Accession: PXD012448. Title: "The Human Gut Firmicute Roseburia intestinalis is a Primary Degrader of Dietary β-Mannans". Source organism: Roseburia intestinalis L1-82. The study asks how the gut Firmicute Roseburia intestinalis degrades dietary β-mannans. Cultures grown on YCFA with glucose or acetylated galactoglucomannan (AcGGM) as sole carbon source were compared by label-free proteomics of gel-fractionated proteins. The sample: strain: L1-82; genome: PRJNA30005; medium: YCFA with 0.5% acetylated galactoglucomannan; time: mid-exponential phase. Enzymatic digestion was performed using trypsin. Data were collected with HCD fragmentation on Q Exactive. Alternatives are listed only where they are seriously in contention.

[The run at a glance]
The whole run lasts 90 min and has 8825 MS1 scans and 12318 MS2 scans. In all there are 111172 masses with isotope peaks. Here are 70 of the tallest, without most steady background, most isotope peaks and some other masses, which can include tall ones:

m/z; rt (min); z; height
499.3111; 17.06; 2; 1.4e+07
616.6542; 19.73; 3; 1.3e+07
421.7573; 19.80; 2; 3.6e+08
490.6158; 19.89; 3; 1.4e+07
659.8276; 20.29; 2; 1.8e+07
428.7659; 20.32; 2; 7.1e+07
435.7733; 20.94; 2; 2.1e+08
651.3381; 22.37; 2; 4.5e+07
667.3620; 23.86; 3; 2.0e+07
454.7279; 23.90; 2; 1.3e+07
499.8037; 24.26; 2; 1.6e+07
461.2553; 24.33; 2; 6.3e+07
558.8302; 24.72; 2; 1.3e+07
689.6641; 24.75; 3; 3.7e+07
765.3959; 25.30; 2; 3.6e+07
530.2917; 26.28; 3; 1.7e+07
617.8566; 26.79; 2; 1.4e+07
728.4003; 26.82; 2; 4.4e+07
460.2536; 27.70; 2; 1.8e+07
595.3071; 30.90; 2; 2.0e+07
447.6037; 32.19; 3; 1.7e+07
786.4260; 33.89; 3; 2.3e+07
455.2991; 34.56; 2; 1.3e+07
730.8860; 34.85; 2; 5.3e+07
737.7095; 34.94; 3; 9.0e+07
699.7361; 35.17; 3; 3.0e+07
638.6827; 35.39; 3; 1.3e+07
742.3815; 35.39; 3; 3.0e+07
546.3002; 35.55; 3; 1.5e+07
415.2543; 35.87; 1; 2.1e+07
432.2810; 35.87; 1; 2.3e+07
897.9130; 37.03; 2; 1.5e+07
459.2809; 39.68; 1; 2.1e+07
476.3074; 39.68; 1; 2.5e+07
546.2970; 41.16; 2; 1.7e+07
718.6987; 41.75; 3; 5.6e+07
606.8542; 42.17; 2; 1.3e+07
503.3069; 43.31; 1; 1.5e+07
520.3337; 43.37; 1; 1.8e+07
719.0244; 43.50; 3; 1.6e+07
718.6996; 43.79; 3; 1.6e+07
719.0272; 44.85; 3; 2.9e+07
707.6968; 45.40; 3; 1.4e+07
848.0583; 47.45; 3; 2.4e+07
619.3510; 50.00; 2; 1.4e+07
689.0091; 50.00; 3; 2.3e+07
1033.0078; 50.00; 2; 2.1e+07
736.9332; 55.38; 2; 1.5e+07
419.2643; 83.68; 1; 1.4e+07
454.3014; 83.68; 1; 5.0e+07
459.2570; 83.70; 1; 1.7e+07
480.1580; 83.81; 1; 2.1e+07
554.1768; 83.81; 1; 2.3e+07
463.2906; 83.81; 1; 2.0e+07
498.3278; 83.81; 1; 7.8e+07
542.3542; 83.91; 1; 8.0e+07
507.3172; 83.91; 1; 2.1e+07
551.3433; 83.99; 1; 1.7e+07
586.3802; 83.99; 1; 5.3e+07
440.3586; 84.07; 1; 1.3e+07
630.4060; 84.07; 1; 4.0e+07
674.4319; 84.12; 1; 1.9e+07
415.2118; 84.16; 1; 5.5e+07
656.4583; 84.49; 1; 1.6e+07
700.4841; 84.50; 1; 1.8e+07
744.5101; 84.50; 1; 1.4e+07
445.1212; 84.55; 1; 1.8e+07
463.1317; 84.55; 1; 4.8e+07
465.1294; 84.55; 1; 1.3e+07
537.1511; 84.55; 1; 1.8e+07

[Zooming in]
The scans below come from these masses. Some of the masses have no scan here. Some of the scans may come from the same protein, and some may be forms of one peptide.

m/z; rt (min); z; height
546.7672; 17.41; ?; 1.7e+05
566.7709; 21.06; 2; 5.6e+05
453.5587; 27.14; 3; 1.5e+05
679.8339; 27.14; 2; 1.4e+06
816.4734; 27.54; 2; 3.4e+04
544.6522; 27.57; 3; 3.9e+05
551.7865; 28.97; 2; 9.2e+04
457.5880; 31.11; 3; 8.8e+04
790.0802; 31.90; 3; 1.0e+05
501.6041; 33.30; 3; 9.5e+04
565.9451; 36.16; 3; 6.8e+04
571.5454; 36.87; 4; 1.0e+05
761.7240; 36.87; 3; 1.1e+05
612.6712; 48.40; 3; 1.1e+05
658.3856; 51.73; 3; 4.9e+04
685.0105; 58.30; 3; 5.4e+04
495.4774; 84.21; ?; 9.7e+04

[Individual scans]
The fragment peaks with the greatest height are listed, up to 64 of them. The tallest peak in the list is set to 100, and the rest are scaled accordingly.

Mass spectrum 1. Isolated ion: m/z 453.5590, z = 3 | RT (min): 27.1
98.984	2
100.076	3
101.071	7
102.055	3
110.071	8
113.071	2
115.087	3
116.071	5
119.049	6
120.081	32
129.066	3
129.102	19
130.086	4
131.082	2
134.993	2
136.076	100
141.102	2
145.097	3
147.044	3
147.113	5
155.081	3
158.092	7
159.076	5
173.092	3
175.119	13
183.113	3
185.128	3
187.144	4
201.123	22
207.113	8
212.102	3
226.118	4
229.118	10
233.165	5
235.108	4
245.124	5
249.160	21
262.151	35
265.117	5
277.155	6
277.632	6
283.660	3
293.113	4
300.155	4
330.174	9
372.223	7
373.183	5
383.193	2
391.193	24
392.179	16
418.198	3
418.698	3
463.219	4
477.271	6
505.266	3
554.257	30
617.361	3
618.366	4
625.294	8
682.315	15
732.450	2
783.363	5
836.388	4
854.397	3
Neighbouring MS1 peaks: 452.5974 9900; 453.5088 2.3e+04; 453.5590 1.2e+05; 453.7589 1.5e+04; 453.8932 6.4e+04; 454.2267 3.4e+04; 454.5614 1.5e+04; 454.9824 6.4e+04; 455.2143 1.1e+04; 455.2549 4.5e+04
Peaks accounted for:
y1 +R 175.119
y2 +S 262.151
y3 +E 391.193
y4 +Y 554.257
y4(2+) 277.632
y5 +A 625.294
y6 +G 682.315
y7 +T 783.363
y8 +A 854.397
b2 +YI 277.155
b3 +D 392.179
b4 +I 505.266
y1-NH3 158.092
y2-NH3 245.124
y3-H2O 373.183
y8-H2O 836.388
y8-H2O(2+) 418.698
a2 249.160
a4 477.271
GA-CO internal 101.071
GA internal 129.066
TG-CO internal 131.082
AT-CO internal 145.097
AT-H2O internal 155.081
TG internal 159.076
AT internal 173.092
IA internal 185.128
ID-CO internal 201.123
AY-CO internal 207.113
ID internal 229.118
AY internal 235.108
YE-CO internal 265.117
YE internal 293.113
DIA internal 300.155
Imm-E 102.055
Imm-Y 136.076
Likeliest peptide: YIDIATGAYESR
Assignment confidence: confident
Runners-up: none
Source protein: Inosine monophosphate cyclohydrolase-like domain-containing protein (RIL182_03083, A0AAQ2Z8L9)

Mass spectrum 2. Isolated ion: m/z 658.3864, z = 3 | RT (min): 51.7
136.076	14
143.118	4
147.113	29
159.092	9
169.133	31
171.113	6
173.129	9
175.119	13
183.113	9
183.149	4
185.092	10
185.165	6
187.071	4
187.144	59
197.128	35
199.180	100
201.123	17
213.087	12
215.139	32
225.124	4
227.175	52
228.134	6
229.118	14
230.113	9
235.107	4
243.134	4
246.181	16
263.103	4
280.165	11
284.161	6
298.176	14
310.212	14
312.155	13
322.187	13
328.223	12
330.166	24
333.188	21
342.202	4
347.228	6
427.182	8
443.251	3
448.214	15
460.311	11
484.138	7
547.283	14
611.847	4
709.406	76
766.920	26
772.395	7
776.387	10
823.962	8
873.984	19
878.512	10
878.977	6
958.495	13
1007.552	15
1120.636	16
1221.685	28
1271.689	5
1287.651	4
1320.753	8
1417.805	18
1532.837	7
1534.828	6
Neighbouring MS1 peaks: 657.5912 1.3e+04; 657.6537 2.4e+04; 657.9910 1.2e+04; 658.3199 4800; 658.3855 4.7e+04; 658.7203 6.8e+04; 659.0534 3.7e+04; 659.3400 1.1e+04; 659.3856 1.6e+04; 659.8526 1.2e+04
Peaks accounted for:
y1 +K 147.113
y2 +V 246.181
y3 +T 347.228
y4 +L 460.311
y7 +FRD 878.512
y8 +E 1007.552
y9 +I 1120.636
y10 +T 1221.685
y11 +V 1320.753
y12 +P 1417.805
y12(2+) 709.406
y13 +D 1532.837
y13(2+) 766.920
y15(2+) +TL 873.984
b2 +IL 227.175
b3 +T 328.223
b3-H2O 310.212
a2 199.180
PV-CO internal 169.133
VT-CO internal 173.129
VT-H2O internal 183.113
DP-CO internal 185.092
LT-CO internal 187.144
PV internal 197.128
VT internal 201.123
DP internal 213.087
LT internal 215.139
IE-H2O internal 225.124
LD internal 229.118
IE internal 243.134
PVT-H2O internal 280.165
PVT internal 298.176
DPV internal 312.155
TLD internal 330.166
LTLD internal 443.251
Likeliest peptide: ILTLDPVTIEFRDLTVK
Assignment confidence: confident
Runners-up: none
Source protein: Uncharacterized protein (RIL182_01193, C7GE35)

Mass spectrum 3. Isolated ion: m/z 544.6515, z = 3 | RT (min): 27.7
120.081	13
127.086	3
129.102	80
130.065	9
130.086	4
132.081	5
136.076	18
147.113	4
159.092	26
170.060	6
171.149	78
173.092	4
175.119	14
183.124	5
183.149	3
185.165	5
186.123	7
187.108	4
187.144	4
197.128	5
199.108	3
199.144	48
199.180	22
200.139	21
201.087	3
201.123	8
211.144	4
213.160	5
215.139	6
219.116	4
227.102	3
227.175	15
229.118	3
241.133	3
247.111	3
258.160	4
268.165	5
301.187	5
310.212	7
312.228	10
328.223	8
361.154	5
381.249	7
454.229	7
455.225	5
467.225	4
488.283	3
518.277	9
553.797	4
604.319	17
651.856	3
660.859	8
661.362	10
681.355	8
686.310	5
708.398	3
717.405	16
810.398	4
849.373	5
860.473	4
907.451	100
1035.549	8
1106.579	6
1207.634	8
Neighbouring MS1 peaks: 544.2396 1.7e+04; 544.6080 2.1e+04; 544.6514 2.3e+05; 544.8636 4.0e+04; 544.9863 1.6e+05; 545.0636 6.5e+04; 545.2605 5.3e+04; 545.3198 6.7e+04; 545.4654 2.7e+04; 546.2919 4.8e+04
Peaks accounted for:
y1 +R 175.119
y3 +YE 467.225
y5 +TI 681.355
y6 +E 810.398
y7 +P 907.451
y7(2+) 454.229
y8 +K 1035.549
y8(2+) 518.277
y9 +A 1106.579
y9(2+) 553.797
y10 +T 1207.634
y10(2+) 604.319
y11(2+) +L 660.859
y12(2+) +L 717.405
b2 +VV 199.144
b3 +L 312.228
y11-H2O(2+) 651.856
y12-H2O(2+) 708.398
a2 171.149
TA internal 173.092
VL-CO internal 185.165
LT-CO internal 187.144
LT-H2O internal 197.128
PE-CO internal 199.108
LL-CO internal 199.180
AK internal 200.139
VL internal 213.160
LT internal 215.139
PE internal 227.102
LL internal 227.175
TAK internal 301.187
LLT-H2O internal 310.212
LLT internal 328.223
Imm-Y 136.076
y11(2+)+i 661.362
Likeliest peptide: VVLLTAKPETIYER
Assignment confidence: confident
Runners-up: none
Source protein: Shikimate kinase (aroK, C7GF23)

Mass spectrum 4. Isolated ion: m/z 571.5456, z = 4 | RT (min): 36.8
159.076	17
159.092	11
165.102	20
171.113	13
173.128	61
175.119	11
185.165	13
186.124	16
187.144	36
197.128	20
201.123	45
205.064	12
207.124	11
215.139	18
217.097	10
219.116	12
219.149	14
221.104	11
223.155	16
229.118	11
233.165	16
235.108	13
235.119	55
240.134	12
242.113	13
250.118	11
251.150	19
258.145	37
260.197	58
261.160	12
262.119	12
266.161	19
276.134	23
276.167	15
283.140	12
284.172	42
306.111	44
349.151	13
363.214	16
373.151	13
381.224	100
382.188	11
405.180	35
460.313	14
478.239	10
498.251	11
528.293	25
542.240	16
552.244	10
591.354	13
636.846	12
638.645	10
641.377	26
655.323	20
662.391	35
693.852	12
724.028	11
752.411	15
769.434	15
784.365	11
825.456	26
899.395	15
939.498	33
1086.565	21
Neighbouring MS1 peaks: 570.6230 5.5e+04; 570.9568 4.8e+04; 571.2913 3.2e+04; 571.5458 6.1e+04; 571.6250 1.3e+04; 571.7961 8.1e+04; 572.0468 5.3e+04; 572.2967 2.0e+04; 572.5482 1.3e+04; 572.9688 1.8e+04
Peaks accounted for:
y2 +LK 260.197
y3(2+) +I 187.144
y4 +S 460.313
y5 +M 591.354
y6 +A 662.391
y7 +Y 825.456
y8 +N 939.498
y9 +F 1086.565
y12(2+) +N[+0.9840]GK 693.852
y19(3+) 724.028
b2 +IS 201.123
b3 +G 258.145
b6 +IM[+15.9949]H 655.323
b3-H2O 240.134
a2 173.128
NYA internal 349.151
SGIM[+15.9949] internal 405.180
Likeliest peptide: ISGIM[+15.9949]HIEN[+0.9840]GKFNYAMSILK
Assignment confidence: fairly confident
Runners-up: none
Source protein: Inosine monophosphate cyclohydrolase-like domain-containing protein (RIL182_03083, A0AAQ2Z8L9)

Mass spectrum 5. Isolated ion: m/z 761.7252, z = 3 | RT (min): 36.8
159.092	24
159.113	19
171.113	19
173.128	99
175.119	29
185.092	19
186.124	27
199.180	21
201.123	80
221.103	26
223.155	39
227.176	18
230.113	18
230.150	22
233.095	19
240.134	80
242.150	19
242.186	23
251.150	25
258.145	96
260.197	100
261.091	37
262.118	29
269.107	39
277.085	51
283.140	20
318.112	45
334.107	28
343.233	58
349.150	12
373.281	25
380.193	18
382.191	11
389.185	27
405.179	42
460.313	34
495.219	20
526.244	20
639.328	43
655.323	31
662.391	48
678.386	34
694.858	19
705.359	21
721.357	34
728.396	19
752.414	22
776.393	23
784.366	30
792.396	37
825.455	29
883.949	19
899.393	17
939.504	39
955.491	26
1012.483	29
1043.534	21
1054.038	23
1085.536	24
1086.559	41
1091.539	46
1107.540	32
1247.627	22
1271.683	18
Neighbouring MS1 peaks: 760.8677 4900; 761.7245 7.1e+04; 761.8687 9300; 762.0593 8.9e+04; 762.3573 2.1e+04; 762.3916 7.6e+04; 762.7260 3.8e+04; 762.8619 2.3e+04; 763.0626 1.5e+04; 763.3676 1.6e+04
The same neutral mass as scan 4, at another charge and at about the same time. Shared peaks include that scan's b3, b6, y2, y4, y6, y7, y8 and y9.
Peaks accounted for:
y2 +LK 260.197
y3 +I 373.281
y4 +S 460.313
y6 +AM 662.391
y7 +Y 825.455
y8 +N 939.504
y9 +F 1086.559
y11 +GK 1271.683
y19(2+) 1085.536
b2 +IS 201.123
b3 +G 258.145
b6 +IM[+15.9949]H 655.323
b9 +IEN[+0.9840] 1012.483
y2-H2O 242.186
b3-H2O 240.134
b10-H2O(2+) 526.244
a2 173.128
a3 230.150
NYA internal 349.150
HIE internal 380.193
SGIM[+15.9949] internal 405.179
HIEN[+0.9840] internal 495.219
Likeliest peptide: ISGIM[+15.9949]HIEN[+0.9840]GKFNYAMSILK
Assignment confidence: fairly confident
Runners-up: none
Source protein: Inosine monophosphate cyclohydrolase-like domain-containing protein (RIL182_03083, A0AAQ2Z8L9)

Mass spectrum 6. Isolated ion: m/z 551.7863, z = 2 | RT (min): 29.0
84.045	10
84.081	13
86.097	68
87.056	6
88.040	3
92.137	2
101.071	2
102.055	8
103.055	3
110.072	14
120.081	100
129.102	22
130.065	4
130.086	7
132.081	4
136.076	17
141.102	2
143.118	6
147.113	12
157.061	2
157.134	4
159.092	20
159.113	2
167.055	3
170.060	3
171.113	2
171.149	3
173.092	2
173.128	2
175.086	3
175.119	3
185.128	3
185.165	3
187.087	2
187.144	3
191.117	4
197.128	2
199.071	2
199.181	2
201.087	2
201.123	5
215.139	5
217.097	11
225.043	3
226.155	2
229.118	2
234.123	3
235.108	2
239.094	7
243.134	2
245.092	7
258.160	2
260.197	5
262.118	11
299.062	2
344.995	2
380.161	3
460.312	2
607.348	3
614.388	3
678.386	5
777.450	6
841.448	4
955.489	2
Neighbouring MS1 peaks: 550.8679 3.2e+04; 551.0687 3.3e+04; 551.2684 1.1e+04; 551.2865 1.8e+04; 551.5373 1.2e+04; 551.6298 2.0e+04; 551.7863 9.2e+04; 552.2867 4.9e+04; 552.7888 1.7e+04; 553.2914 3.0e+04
Peaks accounted for:
y1 +K 147.113
y2 +L 260.197
y4 +SI 460.312
y5 +M[+15.9949] 607.348
y6 +A 678.386
y7 +Y 841.448
y8 +N 955.489
b2 +FN 262.118
y1-H2O 129.102
y1-NH3 130.086
y6-CH4SO 614.388
y7-CH4SO 777.450
b2-NH3 245.092
a2 234.123
SI-CO internal 173.128
SI internal 201.123
YA internal 235.108
Imm-K-NH3 84.081
Imm-L/I 86.097
Imm-N 87.056
Imm-F 120.081
Imm-Y 136.076
Likeliest peptide: FNYAM[+15.9949]SILK
Assignment confidence: confident
Runners-up: none
Source protein: Inosine monophosphate cyclohydrolase-like domain-containing protein (RIL182_03083, A0AAQ2Z8L9)

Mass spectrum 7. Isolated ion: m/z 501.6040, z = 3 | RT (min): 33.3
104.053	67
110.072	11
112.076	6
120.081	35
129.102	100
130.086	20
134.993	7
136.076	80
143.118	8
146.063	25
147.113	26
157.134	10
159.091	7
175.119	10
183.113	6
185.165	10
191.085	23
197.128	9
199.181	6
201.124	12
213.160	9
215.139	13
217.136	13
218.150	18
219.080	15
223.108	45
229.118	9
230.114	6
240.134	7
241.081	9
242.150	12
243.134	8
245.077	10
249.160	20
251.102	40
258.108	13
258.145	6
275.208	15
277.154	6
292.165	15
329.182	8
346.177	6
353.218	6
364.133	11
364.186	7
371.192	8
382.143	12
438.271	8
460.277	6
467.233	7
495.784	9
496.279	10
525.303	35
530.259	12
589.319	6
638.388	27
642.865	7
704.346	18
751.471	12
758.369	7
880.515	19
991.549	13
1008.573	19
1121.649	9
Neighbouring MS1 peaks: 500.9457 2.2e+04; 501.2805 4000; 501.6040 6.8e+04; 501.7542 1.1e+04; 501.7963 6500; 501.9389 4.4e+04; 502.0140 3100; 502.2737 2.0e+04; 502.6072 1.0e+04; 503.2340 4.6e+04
Peaks accounted for:
y1 +K 147.113
y2 +K 275.208
y3 +Y 438.271
y4 +S 525.303
y5 +I 638.388
y6 +I 751.471
y7 +E 880.515
y8 +Q 1008.573
y9 +I 1121.649
y10(2+) +Y 642.865
b2 +MS 219.080
b3 +Y 382.143
y1-H2O 129.102
y1-NH3 130.086
y8-NH3 991.549
y8-H2O(2+) 495.784
y8-NH3(2+) 496.279
b3-H2O 364.133
a2 191.085
IS-H2O internal 183.113
IS internal 201.124
EI-CO internal 215.139
SY-CO internal 223.108
QE-CO internal 230.114
IQ internal 242.150
EI internal 243.134
YI-CO internal 249.160
SY internal 251.102
QE internal 258.108
YI internal 277.154
YK internal 292.165
SYI-H2O internal 346.177
SYI internal 364.186
IQE internal 371.192
Imm-M 104.053
Imm-Y 136.076
Likeliest peptide: MSYIQEIISYKK
Assignment confidence: confident
Runners-up: none
Source protein: Shikimate kinase (aroK, C7GF23)

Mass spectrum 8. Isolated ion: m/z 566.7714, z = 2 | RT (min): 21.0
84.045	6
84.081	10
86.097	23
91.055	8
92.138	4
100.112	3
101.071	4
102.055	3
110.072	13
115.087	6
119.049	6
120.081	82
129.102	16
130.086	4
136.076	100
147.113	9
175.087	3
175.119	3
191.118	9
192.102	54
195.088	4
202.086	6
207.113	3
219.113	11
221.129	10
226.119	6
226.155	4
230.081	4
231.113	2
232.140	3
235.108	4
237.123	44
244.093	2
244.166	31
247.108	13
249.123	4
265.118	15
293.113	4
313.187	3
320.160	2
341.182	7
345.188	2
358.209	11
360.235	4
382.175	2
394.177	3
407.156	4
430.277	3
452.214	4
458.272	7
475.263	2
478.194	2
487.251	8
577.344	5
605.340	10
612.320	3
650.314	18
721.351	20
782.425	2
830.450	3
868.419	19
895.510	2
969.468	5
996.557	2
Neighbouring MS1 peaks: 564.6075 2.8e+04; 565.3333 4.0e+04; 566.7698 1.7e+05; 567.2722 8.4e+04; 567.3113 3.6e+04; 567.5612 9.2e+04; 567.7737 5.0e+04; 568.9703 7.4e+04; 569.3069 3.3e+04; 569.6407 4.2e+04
Peaks accounted for:
y1 +K 147.113
y2 +P 244.166
y3 +N 358.209
y4 +E 487.251
y5 +Y 650.314
y6 +A 721.351
y7 +F 868.419
y8 +T 969.468
b2 +YT 265.118
y1-H2O 129.102
y1-NH3 130.086
y2-H2O 226.155
y3-NH3 341.182
b2-H2O 247.108
b3-H2O 394.177
a2 237.123
FA-CO internal 191.118
AY-CO internal 207.113
FA internal 219.113
TF-CO internal 221.129
TF-H2O internal 231.113
AY internal 235.108
EN internal 244.093
TF internal 249.123
YE internal 293.113
TFA internal 320.160
FAY internal 382.175
YEN internal 407.156
AYEN internal 478.194
Imm-E-H2O 84.045
Imm-K-NH3 84.081
Imm-E 102.055
Imm-F 120.081
Imm-Y 136.076
Likeliest peptide: YTFAYENPK
Assignment confidence: confident
Runners-up: none
Source protein: Inosine monophosphate cyclohydrolase-like domain-containing protein (RIL182_03083, A0AAQ2Z8L9)
Further peaks fit a co-eluting peptide: RSTIFPQFVGHTIAVHDGRK, charge 4, m/z 567.31; its peaks: b3 345.188, y3 360.235, b4 458.272, y4 475.263, b5 605.340, y5 612.320, y7 782.425, b7 830.450, y8 895.510, y9 996.557

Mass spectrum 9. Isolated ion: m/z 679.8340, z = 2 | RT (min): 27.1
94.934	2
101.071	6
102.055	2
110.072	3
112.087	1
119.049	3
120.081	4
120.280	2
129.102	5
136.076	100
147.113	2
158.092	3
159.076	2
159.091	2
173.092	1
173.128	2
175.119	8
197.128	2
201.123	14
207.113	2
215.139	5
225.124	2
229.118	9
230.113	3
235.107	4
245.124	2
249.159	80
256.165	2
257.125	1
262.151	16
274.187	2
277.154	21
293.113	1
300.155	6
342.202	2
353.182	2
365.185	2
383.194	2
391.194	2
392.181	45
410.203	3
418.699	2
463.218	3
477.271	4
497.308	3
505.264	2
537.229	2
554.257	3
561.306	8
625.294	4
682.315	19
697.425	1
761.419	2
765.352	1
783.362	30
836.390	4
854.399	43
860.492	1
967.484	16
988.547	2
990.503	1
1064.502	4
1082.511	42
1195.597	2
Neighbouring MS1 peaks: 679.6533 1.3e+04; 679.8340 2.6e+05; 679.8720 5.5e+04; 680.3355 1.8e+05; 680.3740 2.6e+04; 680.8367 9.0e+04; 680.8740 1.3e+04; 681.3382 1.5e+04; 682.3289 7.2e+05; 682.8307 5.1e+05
Same neutral mass as scan 1, in a different charge state and at about the same time. Shared peaks include scan 1's y1, y2, y3, y4, y5, y6, y7 and y8.
Peaks accounted for:
y1 +R 175.119
y2 +S 262.151
y3 +E 391.194
y4 +Y 554.257
y5 +A 625.294
y6 +G 682.315
y7 +T 783.362
y8 +A 854.399
y9 +I 967.484
y10 +D 1082.511
y11 +I 1195.597
b2 +YI 277.154
b3 +D 392.181
b4 +I 505.264
y1-NH3 158.092
y2-NH3 245.124
y4-NH3 537.229
y7-H2O 765.352
y8-H2O 836.390
y8-H2O(2+) 418.699
y10-H2O 1064.502
a2 249.159
a4 477.271
TG internal 159.076
AT internal 173.092
ID-CO internal 201.123
AY-CO internal 207.113
ID internal 229.118
ATG internal 230.113
AY internal 235.107
YE internal 293.113
DIA internal 300.155
IDI internal 342.202
Imm-E 102.055
Imm-R-NH3 112.087
Imm-Y 136.076
Likeliest peptide: YIDIATGAYESR
Assignment confidence: confident
Runners-up: none
Source protein: Inosine monophosphate cyclohydrolase-like domain-containing protein (RIL182_03083, A0AAQ2Z8L9)
Further peaks fit a co-eluting peptide: EIQGAVSIPVM[+15.9949]AK, charge 2, m/z 679.87; its peaks: y1 147.113, y3 365.185, y5 561.306, y7 761.419, y8 860.492, y10 988.547

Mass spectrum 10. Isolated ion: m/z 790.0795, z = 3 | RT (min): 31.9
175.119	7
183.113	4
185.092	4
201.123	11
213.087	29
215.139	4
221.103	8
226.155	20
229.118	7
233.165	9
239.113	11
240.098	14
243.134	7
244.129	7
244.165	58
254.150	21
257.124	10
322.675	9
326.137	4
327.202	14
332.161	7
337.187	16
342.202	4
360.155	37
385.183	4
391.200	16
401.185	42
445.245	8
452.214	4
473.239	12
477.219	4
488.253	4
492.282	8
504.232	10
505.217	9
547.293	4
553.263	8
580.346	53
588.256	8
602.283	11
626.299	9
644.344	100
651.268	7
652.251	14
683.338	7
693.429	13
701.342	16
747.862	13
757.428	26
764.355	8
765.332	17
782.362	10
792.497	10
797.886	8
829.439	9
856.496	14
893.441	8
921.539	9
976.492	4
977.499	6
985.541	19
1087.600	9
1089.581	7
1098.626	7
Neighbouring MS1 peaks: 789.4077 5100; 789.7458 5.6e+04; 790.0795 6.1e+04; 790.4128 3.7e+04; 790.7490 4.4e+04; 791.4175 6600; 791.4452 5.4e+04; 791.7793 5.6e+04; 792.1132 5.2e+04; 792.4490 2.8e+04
Peaks accounted for: no ion series assigned
Likeliest peptide: not identified

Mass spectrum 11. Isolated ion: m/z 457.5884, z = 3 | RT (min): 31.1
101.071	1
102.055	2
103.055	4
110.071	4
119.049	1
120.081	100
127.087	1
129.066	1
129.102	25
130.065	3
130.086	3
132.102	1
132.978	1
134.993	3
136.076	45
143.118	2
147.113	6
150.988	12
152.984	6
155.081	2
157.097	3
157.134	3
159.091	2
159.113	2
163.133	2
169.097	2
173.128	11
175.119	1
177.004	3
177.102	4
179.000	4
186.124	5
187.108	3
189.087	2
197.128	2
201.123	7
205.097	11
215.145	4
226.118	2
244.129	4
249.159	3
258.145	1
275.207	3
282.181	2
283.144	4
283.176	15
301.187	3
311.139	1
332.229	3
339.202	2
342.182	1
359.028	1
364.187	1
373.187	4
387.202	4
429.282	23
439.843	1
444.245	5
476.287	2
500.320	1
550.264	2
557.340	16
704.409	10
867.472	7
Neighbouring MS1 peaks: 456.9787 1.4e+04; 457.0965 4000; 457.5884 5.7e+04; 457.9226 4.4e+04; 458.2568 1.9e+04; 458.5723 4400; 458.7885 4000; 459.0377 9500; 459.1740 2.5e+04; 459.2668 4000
Peaks accounted for:
y1 +K 147.113
y2 +K 275.207
y3 +G 332.229
y4 +P 429.282
y4(2+) 215.145
y5 +A 500.320
y6 +G 557.340
y7 +F 704.409
y8 +Y 867.472
b2 +FG 205.097
y1-H2O 129.102
y1-NH3 130.086
b4-H2O 373.187
a2 177.102
GA-CO internal 101.071
PG-CO internal 127.087
GA internal 129.066
PG internal 155.081
GV internal 157.097
VS-CO internal 159.113
AP internal 169.097
SI-CO internal 173.128
GK internal 186.124
VS internal 187.108
SI internal 201.123
GAP internal 226.118
GVS internal 244.129
YF-CO internal 283.144
PGK internal 283.176
YF internal 311.139
SIY internal 364.187
Imm-F 120.081
Imm-Y 136.076
Likeliest peptide: FGVSIYFGAPGKK
Assignment confidence: confident
Runners-up: none
Source protein: Uncharacterized protein (ROSINTL182_08845, C7GFY8)

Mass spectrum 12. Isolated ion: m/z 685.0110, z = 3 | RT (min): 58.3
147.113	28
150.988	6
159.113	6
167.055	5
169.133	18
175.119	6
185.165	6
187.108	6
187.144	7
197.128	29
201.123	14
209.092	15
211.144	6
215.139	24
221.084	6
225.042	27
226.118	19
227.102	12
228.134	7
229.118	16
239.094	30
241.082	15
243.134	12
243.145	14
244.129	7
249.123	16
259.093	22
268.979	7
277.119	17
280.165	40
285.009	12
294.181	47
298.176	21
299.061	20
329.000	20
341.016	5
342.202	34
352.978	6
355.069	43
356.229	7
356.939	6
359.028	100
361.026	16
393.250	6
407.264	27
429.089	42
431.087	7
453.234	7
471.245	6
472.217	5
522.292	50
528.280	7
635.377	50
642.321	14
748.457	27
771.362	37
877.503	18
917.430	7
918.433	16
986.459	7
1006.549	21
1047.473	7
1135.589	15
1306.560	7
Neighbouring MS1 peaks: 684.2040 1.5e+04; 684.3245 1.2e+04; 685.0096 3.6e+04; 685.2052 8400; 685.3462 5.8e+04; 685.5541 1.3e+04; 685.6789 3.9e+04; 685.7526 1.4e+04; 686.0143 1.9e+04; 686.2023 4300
Peaks accounted for:
y1 +K 147.113
y2 +F 294.181
y3 +I 407.264
y4 +D 522.292
y5 +L 635.377
y6 +I 748.457
y7 +E 877.503
y8 +E 1006.549
y9 +E 1135.589
b2 +NK 243.145
b3 +L 356.229
b5 +GD 528.280
b6 +N 642.321
b7 +E 771.362
b8 +F 918.433
b9 +E 1047.473
b2-NH3 226.118
ILD internal 342.202
EILD internal 471.245
Likeliest peptide: NKLGDNEFEEEILDIFK
Assignment confidence: confident
Runners-up: none
Source protein: Shikimate kinase (aroK, C7GF23)

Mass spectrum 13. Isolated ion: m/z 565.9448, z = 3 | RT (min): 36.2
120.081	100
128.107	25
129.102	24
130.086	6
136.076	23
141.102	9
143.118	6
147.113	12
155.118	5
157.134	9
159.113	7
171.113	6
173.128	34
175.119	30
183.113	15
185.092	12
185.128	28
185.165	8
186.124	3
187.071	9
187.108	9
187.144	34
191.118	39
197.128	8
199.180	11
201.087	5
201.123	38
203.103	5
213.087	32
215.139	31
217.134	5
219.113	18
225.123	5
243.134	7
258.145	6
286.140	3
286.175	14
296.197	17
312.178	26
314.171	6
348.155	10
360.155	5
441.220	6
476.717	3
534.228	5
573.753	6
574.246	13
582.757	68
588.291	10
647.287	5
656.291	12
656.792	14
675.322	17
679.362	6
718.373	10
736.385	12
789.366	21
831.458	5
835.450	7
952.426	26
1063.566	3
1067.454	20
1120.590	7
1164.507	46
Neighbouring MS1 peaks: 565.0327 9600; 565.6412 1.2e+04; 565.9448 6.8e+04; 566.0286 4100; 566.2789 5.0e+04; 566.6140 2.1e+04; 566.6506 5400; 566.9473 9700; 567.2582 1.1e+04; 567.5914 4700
Peaks accounted for:
y1 +R 175.119
y2 +H 312.178
y3 +E 441.220
y4 +F 588.291
y5 +S 675.322
y6 +N 789.366
y7 +Y 952.426
y7(2+) 476.717
y8 +D 1067.454
y8(2+) 534.228
y9 +P 1164.507
y9(2+) 582.757
y10(2+) +F 656.291
b2 +VT 201.123
y9-H2O(2+) 573.753
y9-NH3(2+) 574.246
y10-H2O(2+) 647.287
b2-H2O 183.113
b3-H2O 296.197
a2 173.128
IA-CO internal 157.134
PD-CO internal 185.092
IA internal 185.128
TI-CO internal 187.144
AF-CO internal 191.118
TI-H2O internal 197.128
PD internal 213.087
TI internal 215.139
AF internal 219.113
TIA internal 286.175
FPD internal 360.155
Imm-F 120.081
Imm-Y 136.076
y10(2+)+i 656.792
Likeliest peptide: VTIAFPDYNSFEHR
Assignment confidence: confident
Runners-up: none
Source protein: GAPS4 PD-(D/E)XK nuclease domain-containing protein (RIL182_00658, C7G545)

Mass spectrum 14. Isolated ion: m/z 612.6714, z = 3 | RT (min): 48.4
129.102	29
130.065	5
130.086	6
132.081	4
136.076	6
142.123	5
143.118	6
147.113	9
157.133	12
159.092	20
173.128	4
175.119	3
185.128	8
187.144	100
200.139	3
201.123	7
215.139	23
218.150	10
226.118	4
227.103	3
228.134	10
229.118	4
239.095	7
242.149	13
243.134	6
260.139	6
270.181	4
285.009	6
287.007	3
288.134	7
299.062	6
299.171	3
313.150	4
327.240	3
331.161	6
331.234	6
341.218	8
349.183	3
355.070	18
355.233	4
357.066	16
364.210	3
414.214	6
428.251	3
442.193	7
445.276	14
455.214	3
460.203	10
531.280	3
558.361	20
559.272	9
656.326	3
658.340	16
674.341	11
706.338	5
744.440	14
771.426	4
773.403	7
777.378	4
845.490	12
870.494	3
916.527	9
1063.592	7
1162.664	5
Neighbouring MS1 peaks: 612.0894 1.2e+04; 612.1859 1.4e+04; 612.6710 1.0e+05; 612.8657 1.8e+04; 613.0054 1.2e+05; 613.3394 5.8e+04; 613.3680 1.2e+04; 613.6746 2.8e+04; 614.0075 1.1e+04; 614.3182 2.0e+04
Peaks accounted for:
y1 +K 147.113
y2 +A 218.150
y3 +L 331.234
y4 +N 445.276
y5 +L 558.361
y6 +W 744.440
y7 +T 845.490
y8 +A 916.527
y9 +F 1063.592
y10 +V 1162.664
b2 +TI 215.139
b6 674.341
b7 +V 773.403
y1-H2O 129.102
y1-NH3 130.086
y2-H2O 200.139
y2-NH3 201.123
y4-NH3 428.251
y6-NH3(2+) 364.210
b6-H2O 656.326
a2 187.144
LA-CO internal 157.133
LA internal 185.128
LN internal 228.134
EV internal 229.118
TW-CO internal 260.139
TW internal 288.134
NLA internal 299.171
SDK-H2O internal 313.150
SDK internal 331.161
LNL internal 341.218
WLN internal 414.214
SDKE internal 460.203
Imm-W 159.092
Likeliest peptide: TISDKEVFATWLNLAK
Assignment confidence: confident
Runners-up: none
Source protein: Uncharacterized protein (RIL182_01193, C7GE35)

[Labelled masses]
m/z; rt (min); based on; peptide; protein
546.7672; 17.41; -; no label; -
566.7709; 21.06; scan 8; YTFAYENPK; Inosine monophosphate cyclohydrolase-like domain-containing protein (A0AAQ2Z8L9)
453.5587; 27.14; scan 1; YIDIATGAYESR; Inosine monophosphate cyclohydrolase-like domain-containing protein (A0AAQ2Z8L9)
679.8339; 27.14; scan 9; YIDIATGAYESR; Inosine monophosphate cyclohydrolase-like domain-containing protein (A0AAQ2Z8L9)
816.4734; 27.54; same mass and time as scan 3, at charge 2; VVLLTAKPETIYER; aroK
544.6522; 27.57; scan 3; VVLLTAKPETIYER; aroK
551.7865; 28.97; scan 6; FNYAM[+15.9949]SILK; Inosine monophosphate cyclohydrolase-like domain-containing protein (A0AAQ2Z8L9)
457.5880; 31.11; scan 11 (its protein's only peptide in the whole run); FGVSIYFGAPGKK; Uncharacterized protein (C7GFY8) (rests on one peptide)
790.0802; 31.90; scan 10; no label; -
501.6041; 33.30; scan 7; MSYIQEIISYKK; aroK
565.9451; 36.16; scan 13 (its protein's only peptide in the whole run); VTIAFPDYNSFEHR; GAPS4 PD-(D/E)XK nuclease domain-containing protein (C7G545) (rests on one peptide)
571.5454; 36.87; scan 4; ISGIM[+15.9949]HIEN[+0.9840]GKFNYAMSILK; Inosine monophosphate cyclohydrolase-like domain-containing protein (A0AAQ2Z8L9)
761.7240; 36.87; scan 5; ISGIM[+15.9949]HIEN[+0.9840]GKFNYAMSILK; Inosine monophosphate cyclohydrolase-like domain-containing protein (A0AAQ2Z8L9)
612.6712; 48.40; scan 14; TISDKEVFATWLNLAK; Uncharacterized protein (C7GE35)
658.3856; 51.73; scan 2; ILTLDPVTIEFRDLTVK; Uncharacterized protein (C7GE35)
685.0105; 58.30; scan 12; NKLGDNEFEEEILDIFK; aroK
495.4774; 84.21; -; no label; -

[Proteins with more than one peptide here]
- Scans 1, 4, 5, 6, 8 and 9: 4 peptides of Inosine monophosphate cyclohydrolase-like domain-containing protein (RIL182_03083, A0AAQ2Z8L9). These scans cover residues 125-144, 156-164 and 220-231 of its 237 residues.
- Scans 2 and 14: 2 peptides of Uncharacterized protein (RIL182_01193, C7GE35). These scans cover residues 461-477 and 599-614 of its 616 residues.
- Scans 3, 7 and 12: 3 peptides of Shikimate kinase (aroK, C7GF23). These scans cover residues 26-37, 58-74 and 186-199 of its 266 residues.